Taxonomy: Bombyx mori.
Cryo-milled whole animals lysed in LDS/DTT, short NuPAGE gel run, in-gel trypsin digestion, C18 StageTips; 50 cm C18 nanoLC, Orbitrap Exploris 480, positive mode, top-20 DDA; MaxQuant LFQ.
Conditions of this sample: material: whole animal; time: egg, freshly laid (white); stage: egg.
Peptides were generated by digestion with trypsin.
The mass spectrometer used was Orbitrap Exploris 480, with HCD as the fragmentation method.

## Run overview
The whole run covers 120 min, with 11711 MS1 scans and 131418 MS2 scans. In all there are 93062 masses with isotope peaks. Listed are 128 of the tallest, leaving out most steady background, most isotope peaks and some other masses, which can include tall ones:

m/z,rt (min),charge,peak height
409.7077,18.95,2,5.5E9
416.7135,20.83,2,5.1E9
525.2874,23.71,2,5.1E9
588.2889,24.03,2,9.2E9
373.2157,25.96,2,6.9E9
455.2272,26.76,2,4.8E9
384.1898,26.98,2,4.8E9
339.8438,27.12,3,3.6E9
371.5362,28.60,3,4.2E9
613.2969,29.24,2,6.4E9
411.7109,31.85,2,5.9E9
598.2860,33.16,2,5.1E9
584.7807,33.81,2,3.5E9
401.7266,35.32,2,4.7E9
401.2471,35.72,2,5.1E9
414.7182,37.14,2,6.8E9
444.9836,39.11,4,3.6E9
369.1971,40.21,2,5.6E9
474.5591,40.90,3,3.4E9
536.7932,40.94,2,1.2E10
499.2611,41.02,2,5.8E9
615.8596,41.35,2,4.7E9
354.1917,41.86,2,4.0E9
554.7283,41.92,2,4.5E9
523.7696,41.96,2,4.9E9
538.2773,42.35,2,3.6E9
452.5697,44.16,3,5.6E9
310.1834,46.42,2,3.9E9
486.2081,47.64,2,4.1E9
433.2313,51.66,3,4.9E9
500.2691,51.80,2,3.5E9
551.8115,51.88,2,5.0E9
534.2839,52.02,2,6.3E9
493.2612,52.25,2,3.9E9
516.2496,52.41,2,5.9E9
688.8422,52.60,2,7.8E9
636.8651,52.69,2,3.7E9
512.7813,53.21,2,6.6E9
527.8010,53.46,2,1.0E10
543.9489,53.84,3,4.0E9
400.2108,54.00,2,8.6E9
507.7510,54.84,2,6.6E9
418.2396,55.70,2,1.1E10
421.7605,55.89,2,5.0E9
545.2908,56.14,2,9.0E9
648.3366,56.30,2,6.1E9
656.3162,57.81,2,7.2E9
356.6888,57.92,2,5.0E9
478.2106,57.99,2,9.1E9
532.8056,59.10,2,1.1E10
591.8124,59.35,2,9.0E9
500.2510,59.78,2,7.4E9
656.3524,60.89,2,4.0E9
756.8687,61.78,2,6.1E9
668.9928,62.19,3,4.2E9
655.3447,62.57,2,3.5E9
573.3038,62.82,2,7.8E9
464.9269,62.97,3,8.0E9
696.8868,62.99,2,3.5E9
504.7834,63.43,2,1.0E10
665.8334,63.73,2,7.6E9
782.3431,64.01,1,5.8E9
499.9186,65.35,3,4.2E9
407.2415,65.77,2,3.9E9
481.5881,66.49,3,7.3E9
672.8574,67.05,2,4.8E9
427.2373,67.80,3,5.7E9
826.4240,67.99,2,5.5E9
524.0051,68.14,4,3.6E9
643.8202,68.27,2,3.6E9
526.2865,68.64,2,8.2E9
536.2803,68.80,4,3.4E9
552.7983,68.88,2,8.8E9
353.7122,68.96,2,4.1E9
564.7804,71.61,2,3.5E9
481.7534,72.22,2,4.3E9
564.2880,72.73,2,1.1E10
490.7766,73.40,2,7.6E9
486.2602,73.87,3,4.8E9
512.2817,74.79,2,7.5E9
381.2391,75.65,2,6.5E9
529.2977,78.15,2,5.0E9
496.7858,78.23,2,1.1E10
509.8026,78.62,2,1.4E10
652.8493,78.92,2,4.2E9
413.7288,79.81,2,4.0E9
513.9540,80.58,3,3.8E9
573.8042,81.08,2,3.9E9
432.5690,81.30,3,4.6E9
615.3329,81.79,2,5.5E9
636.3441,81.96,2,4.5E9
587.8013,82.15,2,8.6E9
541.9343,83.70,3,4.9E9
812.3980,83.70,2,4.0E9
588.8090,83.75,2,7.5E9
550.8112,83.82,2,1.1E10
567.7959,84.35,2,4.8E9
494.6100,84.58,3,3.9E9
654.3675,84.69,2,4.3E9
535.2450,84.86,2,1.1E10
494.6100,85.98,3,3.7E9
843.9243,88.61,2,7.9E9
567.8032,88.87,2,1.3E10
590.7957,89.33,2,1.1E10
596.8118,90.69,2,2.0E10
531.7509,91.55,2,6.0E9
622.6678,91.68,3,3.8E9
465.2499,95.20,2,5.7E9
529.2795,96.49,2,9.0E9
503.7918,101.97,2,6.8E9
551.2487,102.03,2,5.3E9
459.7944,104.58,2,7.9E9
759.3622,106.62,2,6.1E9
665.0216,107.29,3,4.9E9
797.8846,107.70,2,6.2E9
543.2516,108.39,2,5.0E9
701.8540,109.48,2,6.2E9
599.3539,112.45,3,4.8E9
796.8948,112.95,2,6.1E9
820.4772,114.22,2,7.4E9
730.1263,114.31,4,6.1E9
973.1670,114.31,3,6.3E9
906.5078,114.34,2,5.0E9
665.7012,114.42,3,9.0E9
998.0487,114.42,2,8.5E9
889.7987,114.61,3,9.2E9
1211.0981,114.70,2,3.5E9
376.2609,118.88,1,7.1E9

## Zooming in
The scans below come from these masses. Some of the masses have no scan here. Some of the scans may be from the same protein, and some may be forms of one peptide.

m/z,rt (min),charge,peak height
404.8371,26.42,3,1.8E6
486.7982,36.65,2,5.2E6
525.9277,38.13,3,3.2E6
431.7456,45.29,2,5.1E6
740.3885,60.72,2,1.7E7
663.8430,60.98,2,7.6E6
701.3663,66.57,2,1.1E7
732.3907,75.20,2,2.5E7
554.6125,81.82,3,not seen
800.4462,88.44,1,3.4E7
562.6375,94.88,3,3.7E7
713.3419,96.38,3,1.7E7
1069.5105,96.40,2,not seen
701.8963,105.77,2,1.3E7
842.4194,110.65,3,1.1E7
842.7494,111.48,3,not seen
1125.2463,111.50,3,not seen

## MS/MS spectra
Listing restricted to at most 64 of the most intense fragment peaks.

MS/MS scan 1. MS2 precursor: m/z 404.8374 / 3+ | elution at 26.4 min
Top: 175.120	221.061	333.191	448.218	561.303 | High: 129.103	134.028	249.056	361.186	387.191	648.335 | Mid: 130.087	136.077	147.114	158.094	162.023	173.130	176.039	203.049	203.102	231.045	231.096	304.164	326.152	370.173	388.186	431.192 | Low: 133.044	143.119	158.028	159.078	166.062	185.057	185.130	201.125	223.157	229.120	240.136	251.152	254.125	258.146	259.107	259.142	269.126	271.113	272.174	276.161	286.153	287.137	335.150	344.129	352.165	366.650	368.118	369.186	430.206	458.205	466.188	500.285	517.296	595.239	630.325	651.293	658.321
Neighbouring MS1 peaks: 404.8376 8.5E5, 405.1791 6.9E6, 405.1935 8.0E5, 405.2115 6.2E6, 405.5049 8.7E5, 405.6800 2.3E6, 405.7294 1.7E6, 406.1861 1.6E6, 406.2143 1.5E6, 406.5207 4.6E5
Likeliest peptide: DDHIHEMC(cam)R
Confidence: 65%
Alternative assignments: another sequence or form (35%)
Source protein: NEDD8-activating enzyme E1 regulatory subunit (101736100, A0A8R2ANG8), if the peptide is right
Fragment assignments: C(cam) immonium 133.04; y_1-NH3 158.09; y_1 175.12; y_2 335.15; y_5++ 366.65; b_3 368.12; y_3 466.19; y_4 595.24

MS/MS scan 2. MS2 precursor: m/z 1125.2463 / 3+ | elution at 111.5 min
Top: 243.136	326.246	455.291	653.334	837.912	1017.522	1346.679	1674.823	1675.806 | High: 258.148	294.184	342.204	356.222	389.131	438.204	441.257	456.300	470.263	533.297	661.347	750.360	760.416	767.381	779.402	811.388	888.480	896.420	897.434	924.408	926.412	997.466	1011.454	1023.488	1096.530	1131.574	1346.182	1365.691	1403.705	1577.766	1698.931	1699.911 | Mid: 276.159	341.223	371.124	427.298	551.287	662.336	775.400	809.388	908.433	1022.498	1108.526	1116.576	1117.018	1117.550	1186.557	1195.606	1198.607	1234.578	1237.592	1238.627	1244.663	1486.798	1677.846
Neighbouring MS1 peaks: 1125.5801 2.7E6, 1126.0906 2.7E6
Likeliest peptide: LVLELNPAVQGHAVQEPPDQILDENPDFFK via the M+1 peak
Confidence: 40%
Alternative assignments: LVLELN(deam)PAVQGHAVQEPPDQILDENPDFFK (25%); LVLELNPAVQGHAVQ(deam)EPPDQILDENPDFFK (15%); LVLELNPAVQ(deam)GHAVQEPPDQILDENPDFFK (10%)
Deamidation and a 13C precursor both add about 1 Da.
Source protein: NEDD8-activating enzyme E1 regulatory subunit (101736100, A0A8R2ANG8)
Fragment assignments, assuming the first: y_2 294.18; b_3 326.25; int(VLE) 342.20; int(LEL) 356.22; a_4 427.30; int(PPDQ) 438.20; y_3 441.26; b_4 455.29; int(LELN) 470.26; int(PPDQI) 551.29; y_5 653.33; y_6-NH3 750.36; y_6 767.38; y_14++ 837.91; y_7 896.42; y_8 1011.45; y_24++ 1346.18; y_24++ iso1 1346.68; y_11 1365.69; y_13 1577.77; y_14 1674.82; b_16 1698.93

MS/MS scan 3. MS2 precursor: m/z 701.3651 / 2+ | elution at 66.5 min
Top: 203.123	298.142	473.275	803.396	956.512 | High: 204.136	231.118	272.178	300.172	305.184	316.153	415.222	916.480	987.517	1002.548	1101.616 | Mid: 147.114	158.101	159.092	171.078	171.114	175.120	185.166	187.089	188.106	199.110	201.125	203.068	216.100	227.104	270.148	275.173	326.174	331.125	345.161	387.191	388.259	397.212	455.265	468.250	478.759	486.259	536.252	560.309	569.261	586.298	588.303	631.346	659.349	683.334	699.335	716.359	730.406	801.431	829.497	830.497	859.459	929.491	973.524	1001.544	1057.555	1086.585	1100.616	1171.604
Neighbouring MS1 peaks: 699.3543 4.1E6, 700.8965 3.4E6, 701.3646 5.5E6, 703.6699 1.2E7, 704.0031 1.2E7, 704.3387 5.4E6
Likeliest peptide: MVNTPEVAGDIAGK
Confidence: 90%
Source protein: Succinate--CoA ligase [ADP-forming] subunit beta, mitochondrial (A0A8R2M1B7)
Fragment assignments: y_1 147.11; a_2 203.12; y_2 204.14; b_2 231.12; y_3 275.17; int(PEV) 326.17; b_3 345.16; y_4 388.26; int(PEVA) 397.21; y_10++ 478.76; y_5-NH3 486.26; y_6 560.31; int(PEVAGD) 569.26; y_7 631.35; y_9 859.46; y_10 956.51; y_11 1057.56; y_12 1171.60

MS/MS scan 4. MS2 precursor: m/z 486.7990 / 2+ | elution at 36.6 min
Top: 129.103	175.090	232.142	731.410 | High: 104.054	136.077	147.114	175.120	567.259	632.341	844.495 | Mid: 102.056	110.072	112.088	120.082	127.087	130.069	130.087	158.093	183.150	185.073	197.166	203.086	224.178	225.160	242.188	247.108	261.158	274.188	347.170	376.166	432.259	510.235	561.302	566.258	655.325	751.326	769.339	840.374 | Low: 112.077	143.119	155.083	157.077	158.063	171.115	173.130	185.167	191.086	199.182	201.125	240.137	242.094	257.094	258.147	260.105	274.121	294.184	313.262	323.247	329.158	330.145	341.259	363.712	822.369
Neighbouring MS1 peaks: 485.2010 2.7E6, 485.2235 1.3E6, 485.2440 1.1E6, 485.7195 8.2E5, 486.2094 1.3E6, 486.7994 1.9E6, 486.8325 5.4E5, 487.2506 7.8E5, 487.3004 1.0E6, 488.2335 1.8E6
Likeliest peptide: KLVAESGLR
Confidence: 99%
Source protein: Succinate--CoA ligase [ADP-forming] subunit beta, mitochondrial (A0A8R2M1B7)
Fragment assignments: E immonium 102.06; R-NH3 immonium 112.09; y_1-NH3 158.09; y_1 175.12; b_2-H2O 224.18; b_2-NH3 225.16; int(SGL-H2O) 240.14; b_2 242.19; int(SGL) 258.15; a_3 313.26; b_3-H2O 323.25; b_3 341.26; y_4 432.26; y_5 561.30; y_6 632.34; y_7 731.41; y_8 844.50

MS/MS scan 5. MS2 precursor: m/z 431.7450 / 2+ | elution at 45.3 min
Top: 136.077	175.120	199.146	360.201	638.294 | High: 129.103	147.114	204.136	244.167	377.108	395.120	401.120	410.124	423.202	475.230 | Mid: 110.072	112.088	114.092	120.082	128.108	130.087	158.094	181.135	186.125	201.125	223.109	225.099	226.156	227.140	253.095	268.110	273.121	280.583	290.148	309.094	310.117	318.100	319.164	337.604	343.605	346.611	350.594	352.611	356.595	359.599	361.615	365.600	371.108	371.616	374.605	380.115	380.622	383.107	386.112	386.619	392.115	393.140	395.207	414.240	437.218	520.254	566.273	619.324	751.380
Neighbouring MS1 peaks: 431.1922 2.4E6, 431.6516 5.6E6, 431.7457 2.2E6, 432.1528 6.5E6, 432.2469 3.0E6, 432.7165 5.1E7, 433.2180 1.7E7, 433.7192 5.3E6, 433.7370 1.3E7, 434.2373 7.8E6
Likeliest peptide: DHGIPVPK
Confidence: 90%
Source protein: Succinate--CoA ligase [ADP-forming] subunit beta, mitochondrial (A0A8R2M1B7)
Fragment assignments: H immonium 110.07; y_1-H2O 129.10; y_1-NH3 130.09; y_1 147.11; a_2 225.10; y_2-H2O 226.16; y_2-NH3 227.14; y_2 244.17; b_2 253.10; b_3 310.12; a_4 395.21; b_4 423.20; b_5 520.25; b_6 619.32

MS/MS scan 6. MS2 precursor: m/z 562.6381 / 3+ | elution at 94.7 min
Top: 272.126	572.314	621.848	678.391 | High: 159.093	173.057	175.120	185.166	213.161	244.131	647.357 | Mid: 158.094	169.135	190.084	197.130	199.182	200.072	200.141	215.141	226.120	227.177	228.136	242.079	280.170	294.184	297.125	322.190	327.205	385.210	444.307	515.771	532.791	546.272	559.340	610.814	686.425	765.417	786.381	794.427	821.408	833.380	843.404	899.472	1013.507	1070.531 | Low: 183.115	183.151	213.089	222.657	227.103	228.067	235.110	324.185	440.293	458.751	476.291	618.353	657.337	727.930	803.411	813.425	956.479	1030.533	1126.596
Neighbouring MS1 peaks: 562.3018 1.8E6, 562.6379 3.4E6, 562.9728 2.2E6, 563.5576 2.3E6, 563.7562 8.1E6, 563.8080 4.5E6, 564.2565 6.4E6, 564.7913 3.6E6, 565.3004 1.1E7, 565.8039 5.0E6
Likeliest peptide: no peptide assigned

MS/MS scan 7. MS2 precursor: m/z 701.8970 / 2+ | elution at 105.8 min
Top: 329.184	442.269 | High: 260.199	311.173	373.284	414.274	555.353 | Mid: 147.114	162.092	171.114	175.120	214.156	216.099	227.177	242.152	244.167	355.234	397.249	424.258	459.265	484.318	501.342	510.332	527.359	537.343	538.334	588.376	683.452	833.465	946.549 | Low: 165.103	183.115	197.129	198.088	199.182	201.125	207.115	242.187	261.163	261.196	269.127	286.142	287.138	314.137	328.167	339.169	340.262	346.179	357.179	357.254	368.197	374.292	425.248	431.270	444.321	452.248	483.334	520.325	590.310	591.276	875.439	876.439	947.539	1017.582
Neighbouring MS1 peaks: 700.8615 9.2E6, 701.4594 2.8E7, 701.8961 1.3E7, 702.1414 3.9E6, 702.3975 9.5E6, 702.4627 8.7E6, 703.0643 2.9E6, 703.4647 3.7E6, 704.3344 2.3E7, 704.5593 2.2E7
Likeliest peptide: AVNTALMPTFLPK
Confidence: 90%
Source protein: NEDD8-activating enzyme E1 regulatory subunit (101736100, A0A8R2ANG8)
Fragment assignments: y_1 147.11; b_2 171.11; y_2 244.17; y_3 357.25; b_4-H2O 368.20; y_7 833.47; y_8 946.55; y_9 1017.58

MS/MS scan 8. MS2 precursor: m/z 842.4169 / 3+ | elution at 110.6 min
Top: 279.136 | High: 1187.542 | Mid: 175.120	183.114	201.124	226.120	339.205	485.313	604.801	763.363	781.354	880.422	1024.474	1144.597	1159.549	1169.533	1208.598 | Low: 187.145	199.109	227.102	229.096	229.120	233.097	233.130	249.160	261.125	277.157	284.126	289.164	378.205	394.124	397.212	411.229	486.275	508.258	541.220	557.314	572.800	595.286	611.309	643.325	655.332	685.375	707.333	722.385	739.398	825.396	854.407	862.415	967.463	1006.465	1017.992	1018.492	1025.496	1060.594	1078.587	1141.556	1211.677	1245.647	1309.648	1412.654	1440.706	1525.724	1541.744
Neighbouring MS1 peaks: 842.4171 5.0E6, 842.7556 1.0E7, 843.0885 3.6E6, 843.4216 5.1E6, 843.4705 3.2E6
Likeliest peptide: LSENNVEVVTMTPGSLFHM(ox)FTR
Confidence: 90%
Source protein: Proteasome subunit alpha type (692836, A0A8R2DQD6)
Fragment assignments: y_1 175.12; b_2-H2O 183.11; b_2 201.12; y_10-CH4SO++ 572.80; y_10++ 604.80; y_11++ 655.33; y_5 707.33; y_6 854.41; y_10-CH4SO 1144.60; y_10 1208.60; y_11-CH4SO 1245.65; y_11 1309.65; y_13 1541.74

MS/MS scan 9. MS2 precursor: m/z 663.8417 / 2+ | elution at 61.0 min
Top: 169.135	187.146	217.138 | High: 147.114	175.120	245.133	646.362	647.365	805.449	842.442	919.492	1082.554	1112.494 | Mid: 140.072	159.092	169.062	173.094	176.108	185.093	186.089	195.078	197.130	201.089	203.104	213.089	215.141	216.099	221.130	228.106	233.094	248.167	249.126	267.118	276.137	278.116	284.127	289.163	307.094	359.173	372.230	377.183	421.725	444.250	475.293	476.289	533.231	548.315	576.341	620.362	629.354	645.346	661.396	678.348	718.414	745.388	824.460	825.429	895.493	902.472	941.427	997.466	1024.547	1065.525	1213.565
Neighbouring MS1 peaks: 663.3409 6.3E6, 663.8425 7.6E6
Likeliest peptide: LMYNSAATNLTK
Confidence: 99%
Source protein: NEDD8-activating enzyme E1 regulatory subunit (101736100, A0A8R2ANG8)
Fragment assignments: y_1 147.11; a_2 217.14; b_2 245.13; y_2 248.17; y_4 475.29; y_5 576.34; y_7 718.41; y_8 805.45; y_9-NH3 902.47; y_9 919.49; y_10-NH3 1065.53; y_10 1082.55

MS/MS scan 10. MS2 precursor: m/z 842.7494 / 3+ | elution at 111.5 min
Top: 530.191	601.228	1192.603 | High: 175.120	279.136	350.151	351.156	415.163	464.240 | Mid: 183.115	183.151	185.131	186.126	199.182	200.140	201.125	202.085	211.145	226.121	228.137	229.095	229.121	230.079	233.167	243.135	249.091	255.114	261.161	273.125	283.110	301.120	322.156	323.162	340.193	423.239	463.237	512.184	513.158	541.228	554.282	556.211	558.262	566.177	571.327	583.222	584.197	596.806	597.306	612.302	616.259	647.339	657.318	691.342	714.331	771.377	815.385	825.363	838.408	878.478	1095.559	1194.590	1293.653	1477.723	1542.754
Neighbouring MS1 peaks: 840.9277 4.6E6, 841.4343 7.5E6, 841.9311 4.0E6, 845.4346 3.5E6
Likeliest peptide: LSENNVEVVTM(ox)TPGSLFHMFTR via the M+1 peak
Confidence: 99%
Source protein: Proteasome subunit alpha type (692836, A0A8R2DQD6)
Fragment assignments: y_1 175.12; b_2-H2O 183.12; b_2 201.13; y_3 423.24; b_5-NH3 541.23; y_4 554.28; b_5 558.26; y_10++ 596.81; y_10++ iso1 597.31; y_11++ 647.34; b_6 657.32; y_5 691.34; y_13++ 771.38; y_6 838.41; y_9 1095.56; y_10 1192.60; y_11 1293.65

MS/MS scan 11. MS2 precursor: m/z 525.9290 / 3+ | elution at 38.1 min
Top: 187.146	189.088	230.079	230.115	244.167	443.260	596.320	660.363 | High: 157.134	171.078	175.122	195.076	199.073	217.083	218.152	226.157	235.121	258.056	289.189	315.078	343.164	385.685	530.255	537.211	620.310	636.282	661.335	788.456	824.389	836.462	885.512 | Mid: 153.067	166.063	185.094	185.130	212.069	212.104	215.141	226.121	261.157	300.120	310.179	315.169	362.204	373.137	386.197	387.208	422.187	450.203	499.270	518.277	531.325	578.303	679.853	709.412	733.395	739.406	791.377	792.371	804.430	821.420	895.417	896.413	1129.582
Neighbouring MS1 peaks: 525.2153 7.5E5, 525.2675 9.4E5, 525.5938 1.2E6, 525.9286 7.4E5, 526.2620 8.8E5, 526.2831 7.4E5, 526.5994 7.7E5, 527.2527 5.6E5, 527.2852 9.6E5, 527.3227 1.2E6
Likeliest peptide: DTTQEDPKEIEAAK via the M+1 peak
Confidence: 99%
Source protein: Succinate--CoA ligase [ADP-forming] subunit beta, mitochondrial (A0A8R2M1B7)
Fragment assignments: a_2 189.09; b_2-H2O 199.07; b_2 217.08; y_2 218.15; y_3 289.19; b_3-H2O 300.12; int(QED) 373.14; y_8++ 443.26; y_5 531.33; y_11-H2O++ 620.31; y_6 660.36; y_12++ 679.85; y_7 788.46; y_8 885.51; y_10 1129.58

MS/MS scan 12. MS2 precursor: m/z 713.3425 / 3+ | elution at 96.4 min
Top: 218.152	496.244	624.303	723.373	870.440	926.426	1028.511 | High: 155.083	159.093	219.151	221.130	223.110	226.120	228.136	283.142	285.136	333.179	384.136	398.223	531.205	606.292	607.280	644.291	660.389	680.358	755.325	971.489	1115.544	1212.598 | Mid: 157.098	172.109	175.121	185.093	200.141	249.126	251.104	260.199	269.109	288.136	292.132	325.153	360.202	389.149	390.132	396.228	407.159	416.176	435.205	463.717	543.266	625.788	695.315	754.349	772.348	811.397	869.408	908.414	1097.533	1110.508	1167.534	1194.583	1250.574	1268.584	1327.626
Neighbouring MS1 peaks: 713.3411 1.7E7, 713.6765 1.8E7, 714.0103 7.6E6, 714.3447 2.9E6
Likeliest peptide: GPQLFHMDPSGTFVQYDAK
Confidence: 99%
Source protein: Proteasome subunit alpha type (692836, A0A8R2DQD6)
Fragment assignments: b_2 155.08; int(PS-CO) 157.10; int(PS) 185.09; y_2-H2O 200.14; y_2 218.15; int(TF-CO) 221.13; int(PQ) 226.12; int(VQ) 228.14; int(TF) 249.13; int(HM) 269.11; b_3 283.14; int(FH) 285.14; int(QY) 292.13; y_3 333.18; int(HMD) 384.14; b_4 396.23; int(LFH) 398.22; int(QYD) 407.16; int(FHM) 416.18; b_8++ 463.72; y_4 496.24; int(FHMD) 531.21; y_5-H2O 606.29; y_5-NH3 607.28; y_5 624.30; b_12-H2O++ 625.79; b_6 680.36; y_6 723.37; b_7 811.40; y_7 870.44; b_8-H2O 908.41; b_8 926.43; y_8 971.49; y_9 1028.51; y_10-H2O 1097.53; b_10 1110.51; y_10 1115.54; b_11 1167.53; y_11-H2O 1194.58; y_11 1212.60; b_12-H2O 1250.57; b_12 1268.58; y_12 1327.63

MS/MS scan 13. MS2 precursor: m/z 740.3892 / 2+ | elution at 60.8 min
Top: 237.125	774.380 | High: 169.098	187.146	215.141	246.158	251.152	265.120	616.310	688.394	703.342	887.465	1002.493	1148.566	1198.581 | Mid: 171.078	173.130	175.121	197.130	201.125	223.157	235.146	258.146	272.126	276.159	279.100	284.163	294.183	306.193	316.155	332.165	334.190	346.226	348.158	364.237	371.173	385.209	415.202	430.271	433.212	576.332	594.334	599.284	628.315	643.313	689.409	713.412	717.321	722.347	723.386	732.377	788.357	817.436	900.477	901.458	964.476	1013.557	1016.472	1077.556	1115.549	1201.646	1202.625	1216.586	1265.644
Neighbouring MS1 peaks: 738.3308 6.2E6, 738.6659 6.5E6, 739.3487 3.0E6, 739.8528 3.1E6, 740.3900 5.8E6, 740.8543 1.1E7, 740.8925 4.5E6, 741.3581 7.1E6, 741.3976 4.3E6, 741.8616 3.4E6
Likeliest peptide: ITSTLM(ox)EPTTIEK
Confidence: 99%
Source protein: Proteasome subunit alpha type (692836, A0A8R2DQD6)
Fragment assignments: a_2 187.15; b_2-H2O 197.13; b_2 215.14; y_2-H2O 258.15; y_2 276.16; b_3-H2O 284.16; b_4-H2O 385.21; y_6 688.39; b_7-H2O 774.38; y_7 817.44; y_8-CH4SO 900.48; y_8 964.48; y_9-CH4SO 1013.56; y_9 1077.56; y_11-CH4SO 1201.65; y_11 1265.64

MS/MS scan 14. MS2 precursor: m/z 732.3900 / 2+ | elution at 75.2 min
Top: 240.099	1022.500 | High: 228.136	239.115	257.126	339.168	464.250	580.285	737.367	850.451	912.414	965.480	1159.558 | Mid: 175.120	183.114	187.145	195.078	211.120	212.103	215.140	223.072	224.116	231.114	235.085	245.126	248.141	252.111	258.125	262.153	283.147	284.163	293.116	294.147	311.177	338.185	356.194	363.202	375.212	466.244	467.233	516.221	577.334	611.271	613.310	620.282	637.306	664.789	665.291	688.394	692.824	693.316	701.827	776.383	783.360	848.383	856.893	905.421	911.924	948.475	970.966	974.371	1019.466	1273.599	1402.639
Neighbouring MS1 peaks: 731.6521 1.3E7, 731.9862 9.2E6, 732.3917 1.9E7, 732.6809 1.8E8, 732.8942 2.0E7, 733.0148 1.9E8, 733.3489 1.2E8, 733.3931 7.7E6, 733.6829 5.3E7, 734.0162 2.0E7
Relative to scan 13, the neutral mass is about 16.00 Da lighter. Shared peaks include scan 13's b_2 and y_6. Moved by the same mass: that scan's y_8 to 948.48.
Likeliest peptide: ITSTLMEPTTIEK
Confidence: 90%
Source protein: Proteasome subunit alpha type (692836, A0A8R2DQD6)
Fragment assignments: a_2 187.15; b_2 215.14; b_3-H2O 284.16; y_6 688.39; b_7 776.38; y_8 948.48
Probably mixed in: QQVQFYENHGDIC(cam)ITTSR (3+), giving y_1 175.12; b_2 257.13; y_2 262.15; b_3 356.19; y_3 363.20; y_4 464.25; y_5 577.33; y_7 850.45; y_9 1022.50; y_10 1159.56; y_11 1273.60; y_12 1402.64

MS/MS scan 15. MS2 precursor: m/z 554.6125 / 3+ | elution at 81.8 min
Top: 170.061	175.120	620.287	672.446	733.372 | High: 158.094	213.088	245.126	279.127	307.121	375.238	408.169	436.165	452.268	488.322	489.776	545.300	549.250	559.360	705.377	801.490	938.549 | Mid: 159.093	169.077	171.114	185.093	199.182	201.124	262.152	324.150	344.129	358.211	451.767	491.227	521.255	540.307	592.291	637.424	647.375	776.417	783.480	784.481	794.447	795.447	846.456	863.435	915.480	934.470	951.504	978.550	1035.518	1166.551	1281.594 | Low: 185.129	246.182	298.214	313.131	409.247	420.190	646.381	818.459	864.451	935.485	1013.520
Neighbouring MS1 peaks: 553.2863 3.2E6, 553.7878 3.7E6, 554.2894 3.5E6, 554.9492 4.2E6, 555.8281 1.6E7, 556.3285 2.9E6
Likeliest peptide: GILPDMTASTEHYVK
Confidence: 90%
Source protein: NEDD8-activating enzyme E1 regulatory subunit (101736100, A0A8R2ANG8)
Fragment assignments: b_2 171.11; y_2 246.18; y_3 409.25; y_7 863.44; y_8 934.47; y_9 1035.52; y_10 1166.55; y_11 1281.59

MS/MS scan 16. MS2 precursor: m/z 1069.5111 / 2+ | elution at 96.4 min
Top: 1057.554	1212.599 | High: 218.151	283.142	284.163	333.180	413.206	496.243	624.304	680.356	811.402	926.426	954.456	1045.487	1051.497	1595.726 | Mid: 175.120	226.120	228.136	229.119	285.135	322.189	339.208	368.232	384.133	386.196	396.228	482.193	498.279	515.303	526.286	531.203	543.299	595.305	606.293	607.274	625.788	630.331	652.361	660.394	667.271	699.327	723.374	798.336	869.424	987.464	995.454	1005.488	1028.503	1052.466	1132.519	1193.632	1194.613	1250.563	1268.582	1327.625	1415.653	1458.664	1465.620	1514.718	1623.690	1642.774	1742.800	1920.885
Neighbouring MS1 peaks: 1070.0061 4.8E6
Same neutral mass as scan 12, at another charge and at about the same time. The peaks in common include that scan's y_2, y_3, y_4, y_5, y_6, y_9, y_11 and y_12.
Likeliest peptide: GPQLFHMDPSGTFVQYDAK
Confidence: 99%
Source protein: Proteasome subunit alpha type (692836, A0A8R2DQD6)
Fragment assignments: y_2 218.15; int(PQ) 226.12; int(VQ) 228.14; b_3 283.14; int(FH) 285.14; y_3 333.18; int(PQL) 339.21; a_4 368.23; b_4 396.23; y_4 496.24; a_5 515.30; int(FHMD) 531.20; b_5 543.30; y_5-H2O 606.29; y_5-NH3 607.27; y_5 624.30; b_12-H2O++ 625.79; a_6 652.36; b_6 680.36; b_13-H2O++ 699.33; y_6 723.37; b_7 811.40; b_8 926.43; y_8-NH3 954.46; y_9 1028.50; y_11 1212.60; b_12-H2O 1250.56; b_12 1268.58; y_12 1327.63; b_13 1415.65; y_13 1458.66; b_14 1514.72; y_14 1595.73; b_15 1642.77; y_15 1742.80; b_17 1920.89

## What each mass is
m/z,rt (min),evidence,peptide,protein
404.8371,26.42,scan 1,DDHIHEMC(cam)R (uncertain),"NEDD8-activating enzyme E1 regulatory subunit (A0A8R2ANG8), if the peptide is right"
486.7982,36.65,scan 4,KLVAESGLR,"Succinate--CoA ligase [ADP-forming] subunit beta, mitochondrial (A0A8R2M1B7)"
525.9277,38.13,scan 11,DTTQEDPKEIEAAK via the M+1 peak,"Succinate--CoA ligase [ADP-forming] subunit beta, mitochondrial (A0A8R2M1B7)"
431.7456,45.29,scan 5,DHGIPVPK,"Succinate--CoA ligase [ADP-forming] subunit beta, mitochondrial (A0A8R2M1B7)"
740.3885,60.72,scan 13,ITSTLM(ox)EPTTIEK,Proteasome subunit alpha type (A0A8R2DQD6)
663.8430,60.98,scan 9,LMYNSAATNLTK,NEDD8-activating enzyme E1 regulatory subunit (A0A8R2ANG8)
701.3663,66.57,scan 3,MVNTPEVAGDIAGK,"Succinate--CoA ligase [ADP-forming] subunit beta, mitochondrial (A0A8R2M1B7)"
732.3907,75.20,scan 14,ITSTLMEPTTIEK,Proteasome subunit alpha type (A0A8R2DQD6)
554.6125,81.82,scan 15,GILPDMTASTEHYVK,NEDD8-activating enzyme E1 regulatory subunit (A0A8R2ANG8)
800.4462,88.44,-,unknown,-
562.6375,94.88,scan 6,unknown,-
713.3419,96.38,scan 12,GPQLFHMDPSGTFVQYDAK,Proteasome subunit alpha type (A0A8R2DQD6)
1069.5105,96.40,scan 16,GPQLFHMDPSGTFVQYDAK,Proteasome subunit alpha type (A0A8R2DQD6)
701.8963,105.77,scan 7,AVNTALMPTFLPK,NEDD8-activating enzyme E1 regulatory subunit (A0A8R2ANG8)
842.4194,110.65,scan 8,LSENNVEVVTMTPGSLFHM(ox)FTR,Proteasome subunit alpha type (A0A8R2DQD6)
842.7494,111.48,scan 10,LSENNVEVVTM(ox)TPGSLFHMFTR via the M+1 peak,Proteasome subunit alpha type (A0A8R2DQD6)
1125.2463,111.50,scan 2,LVLELNPAVQGHAVQEPPDQILDENPDFFK via the M+1 peak (uncertain),NEDD8-activating enzyme E1 regulatory subunit (A0A8R2ANG8)

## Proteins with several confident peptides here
- Scans 2, 7, 9 and 15: 4 peptides of NEDD8-activating enzyme E1 regulatory subunit (101736100, A0A8R2ANG8). These scans cover residues 97-126, 276-288, 293-304 and 332-346 of its 535 residues. Scan 1 may belong here too.
- Scans 3, 4, 5 and 11: 4 peptides of Succinate--CoA ligase [ADP-forming] subunit beta, mitochondrial (A0A8R2M1B7). These scans cover residues 54-61, 109-122, 281-294 and 406-414 of its 470 residues.
- Scans 8, 10, 12, 13, 14 and 16: 3 peptides of Proteasome subunit alpha type (692836, A0A8R2DQD6). These scans cover residues 54-66, 151-169 and 211-232 of its 271 residues.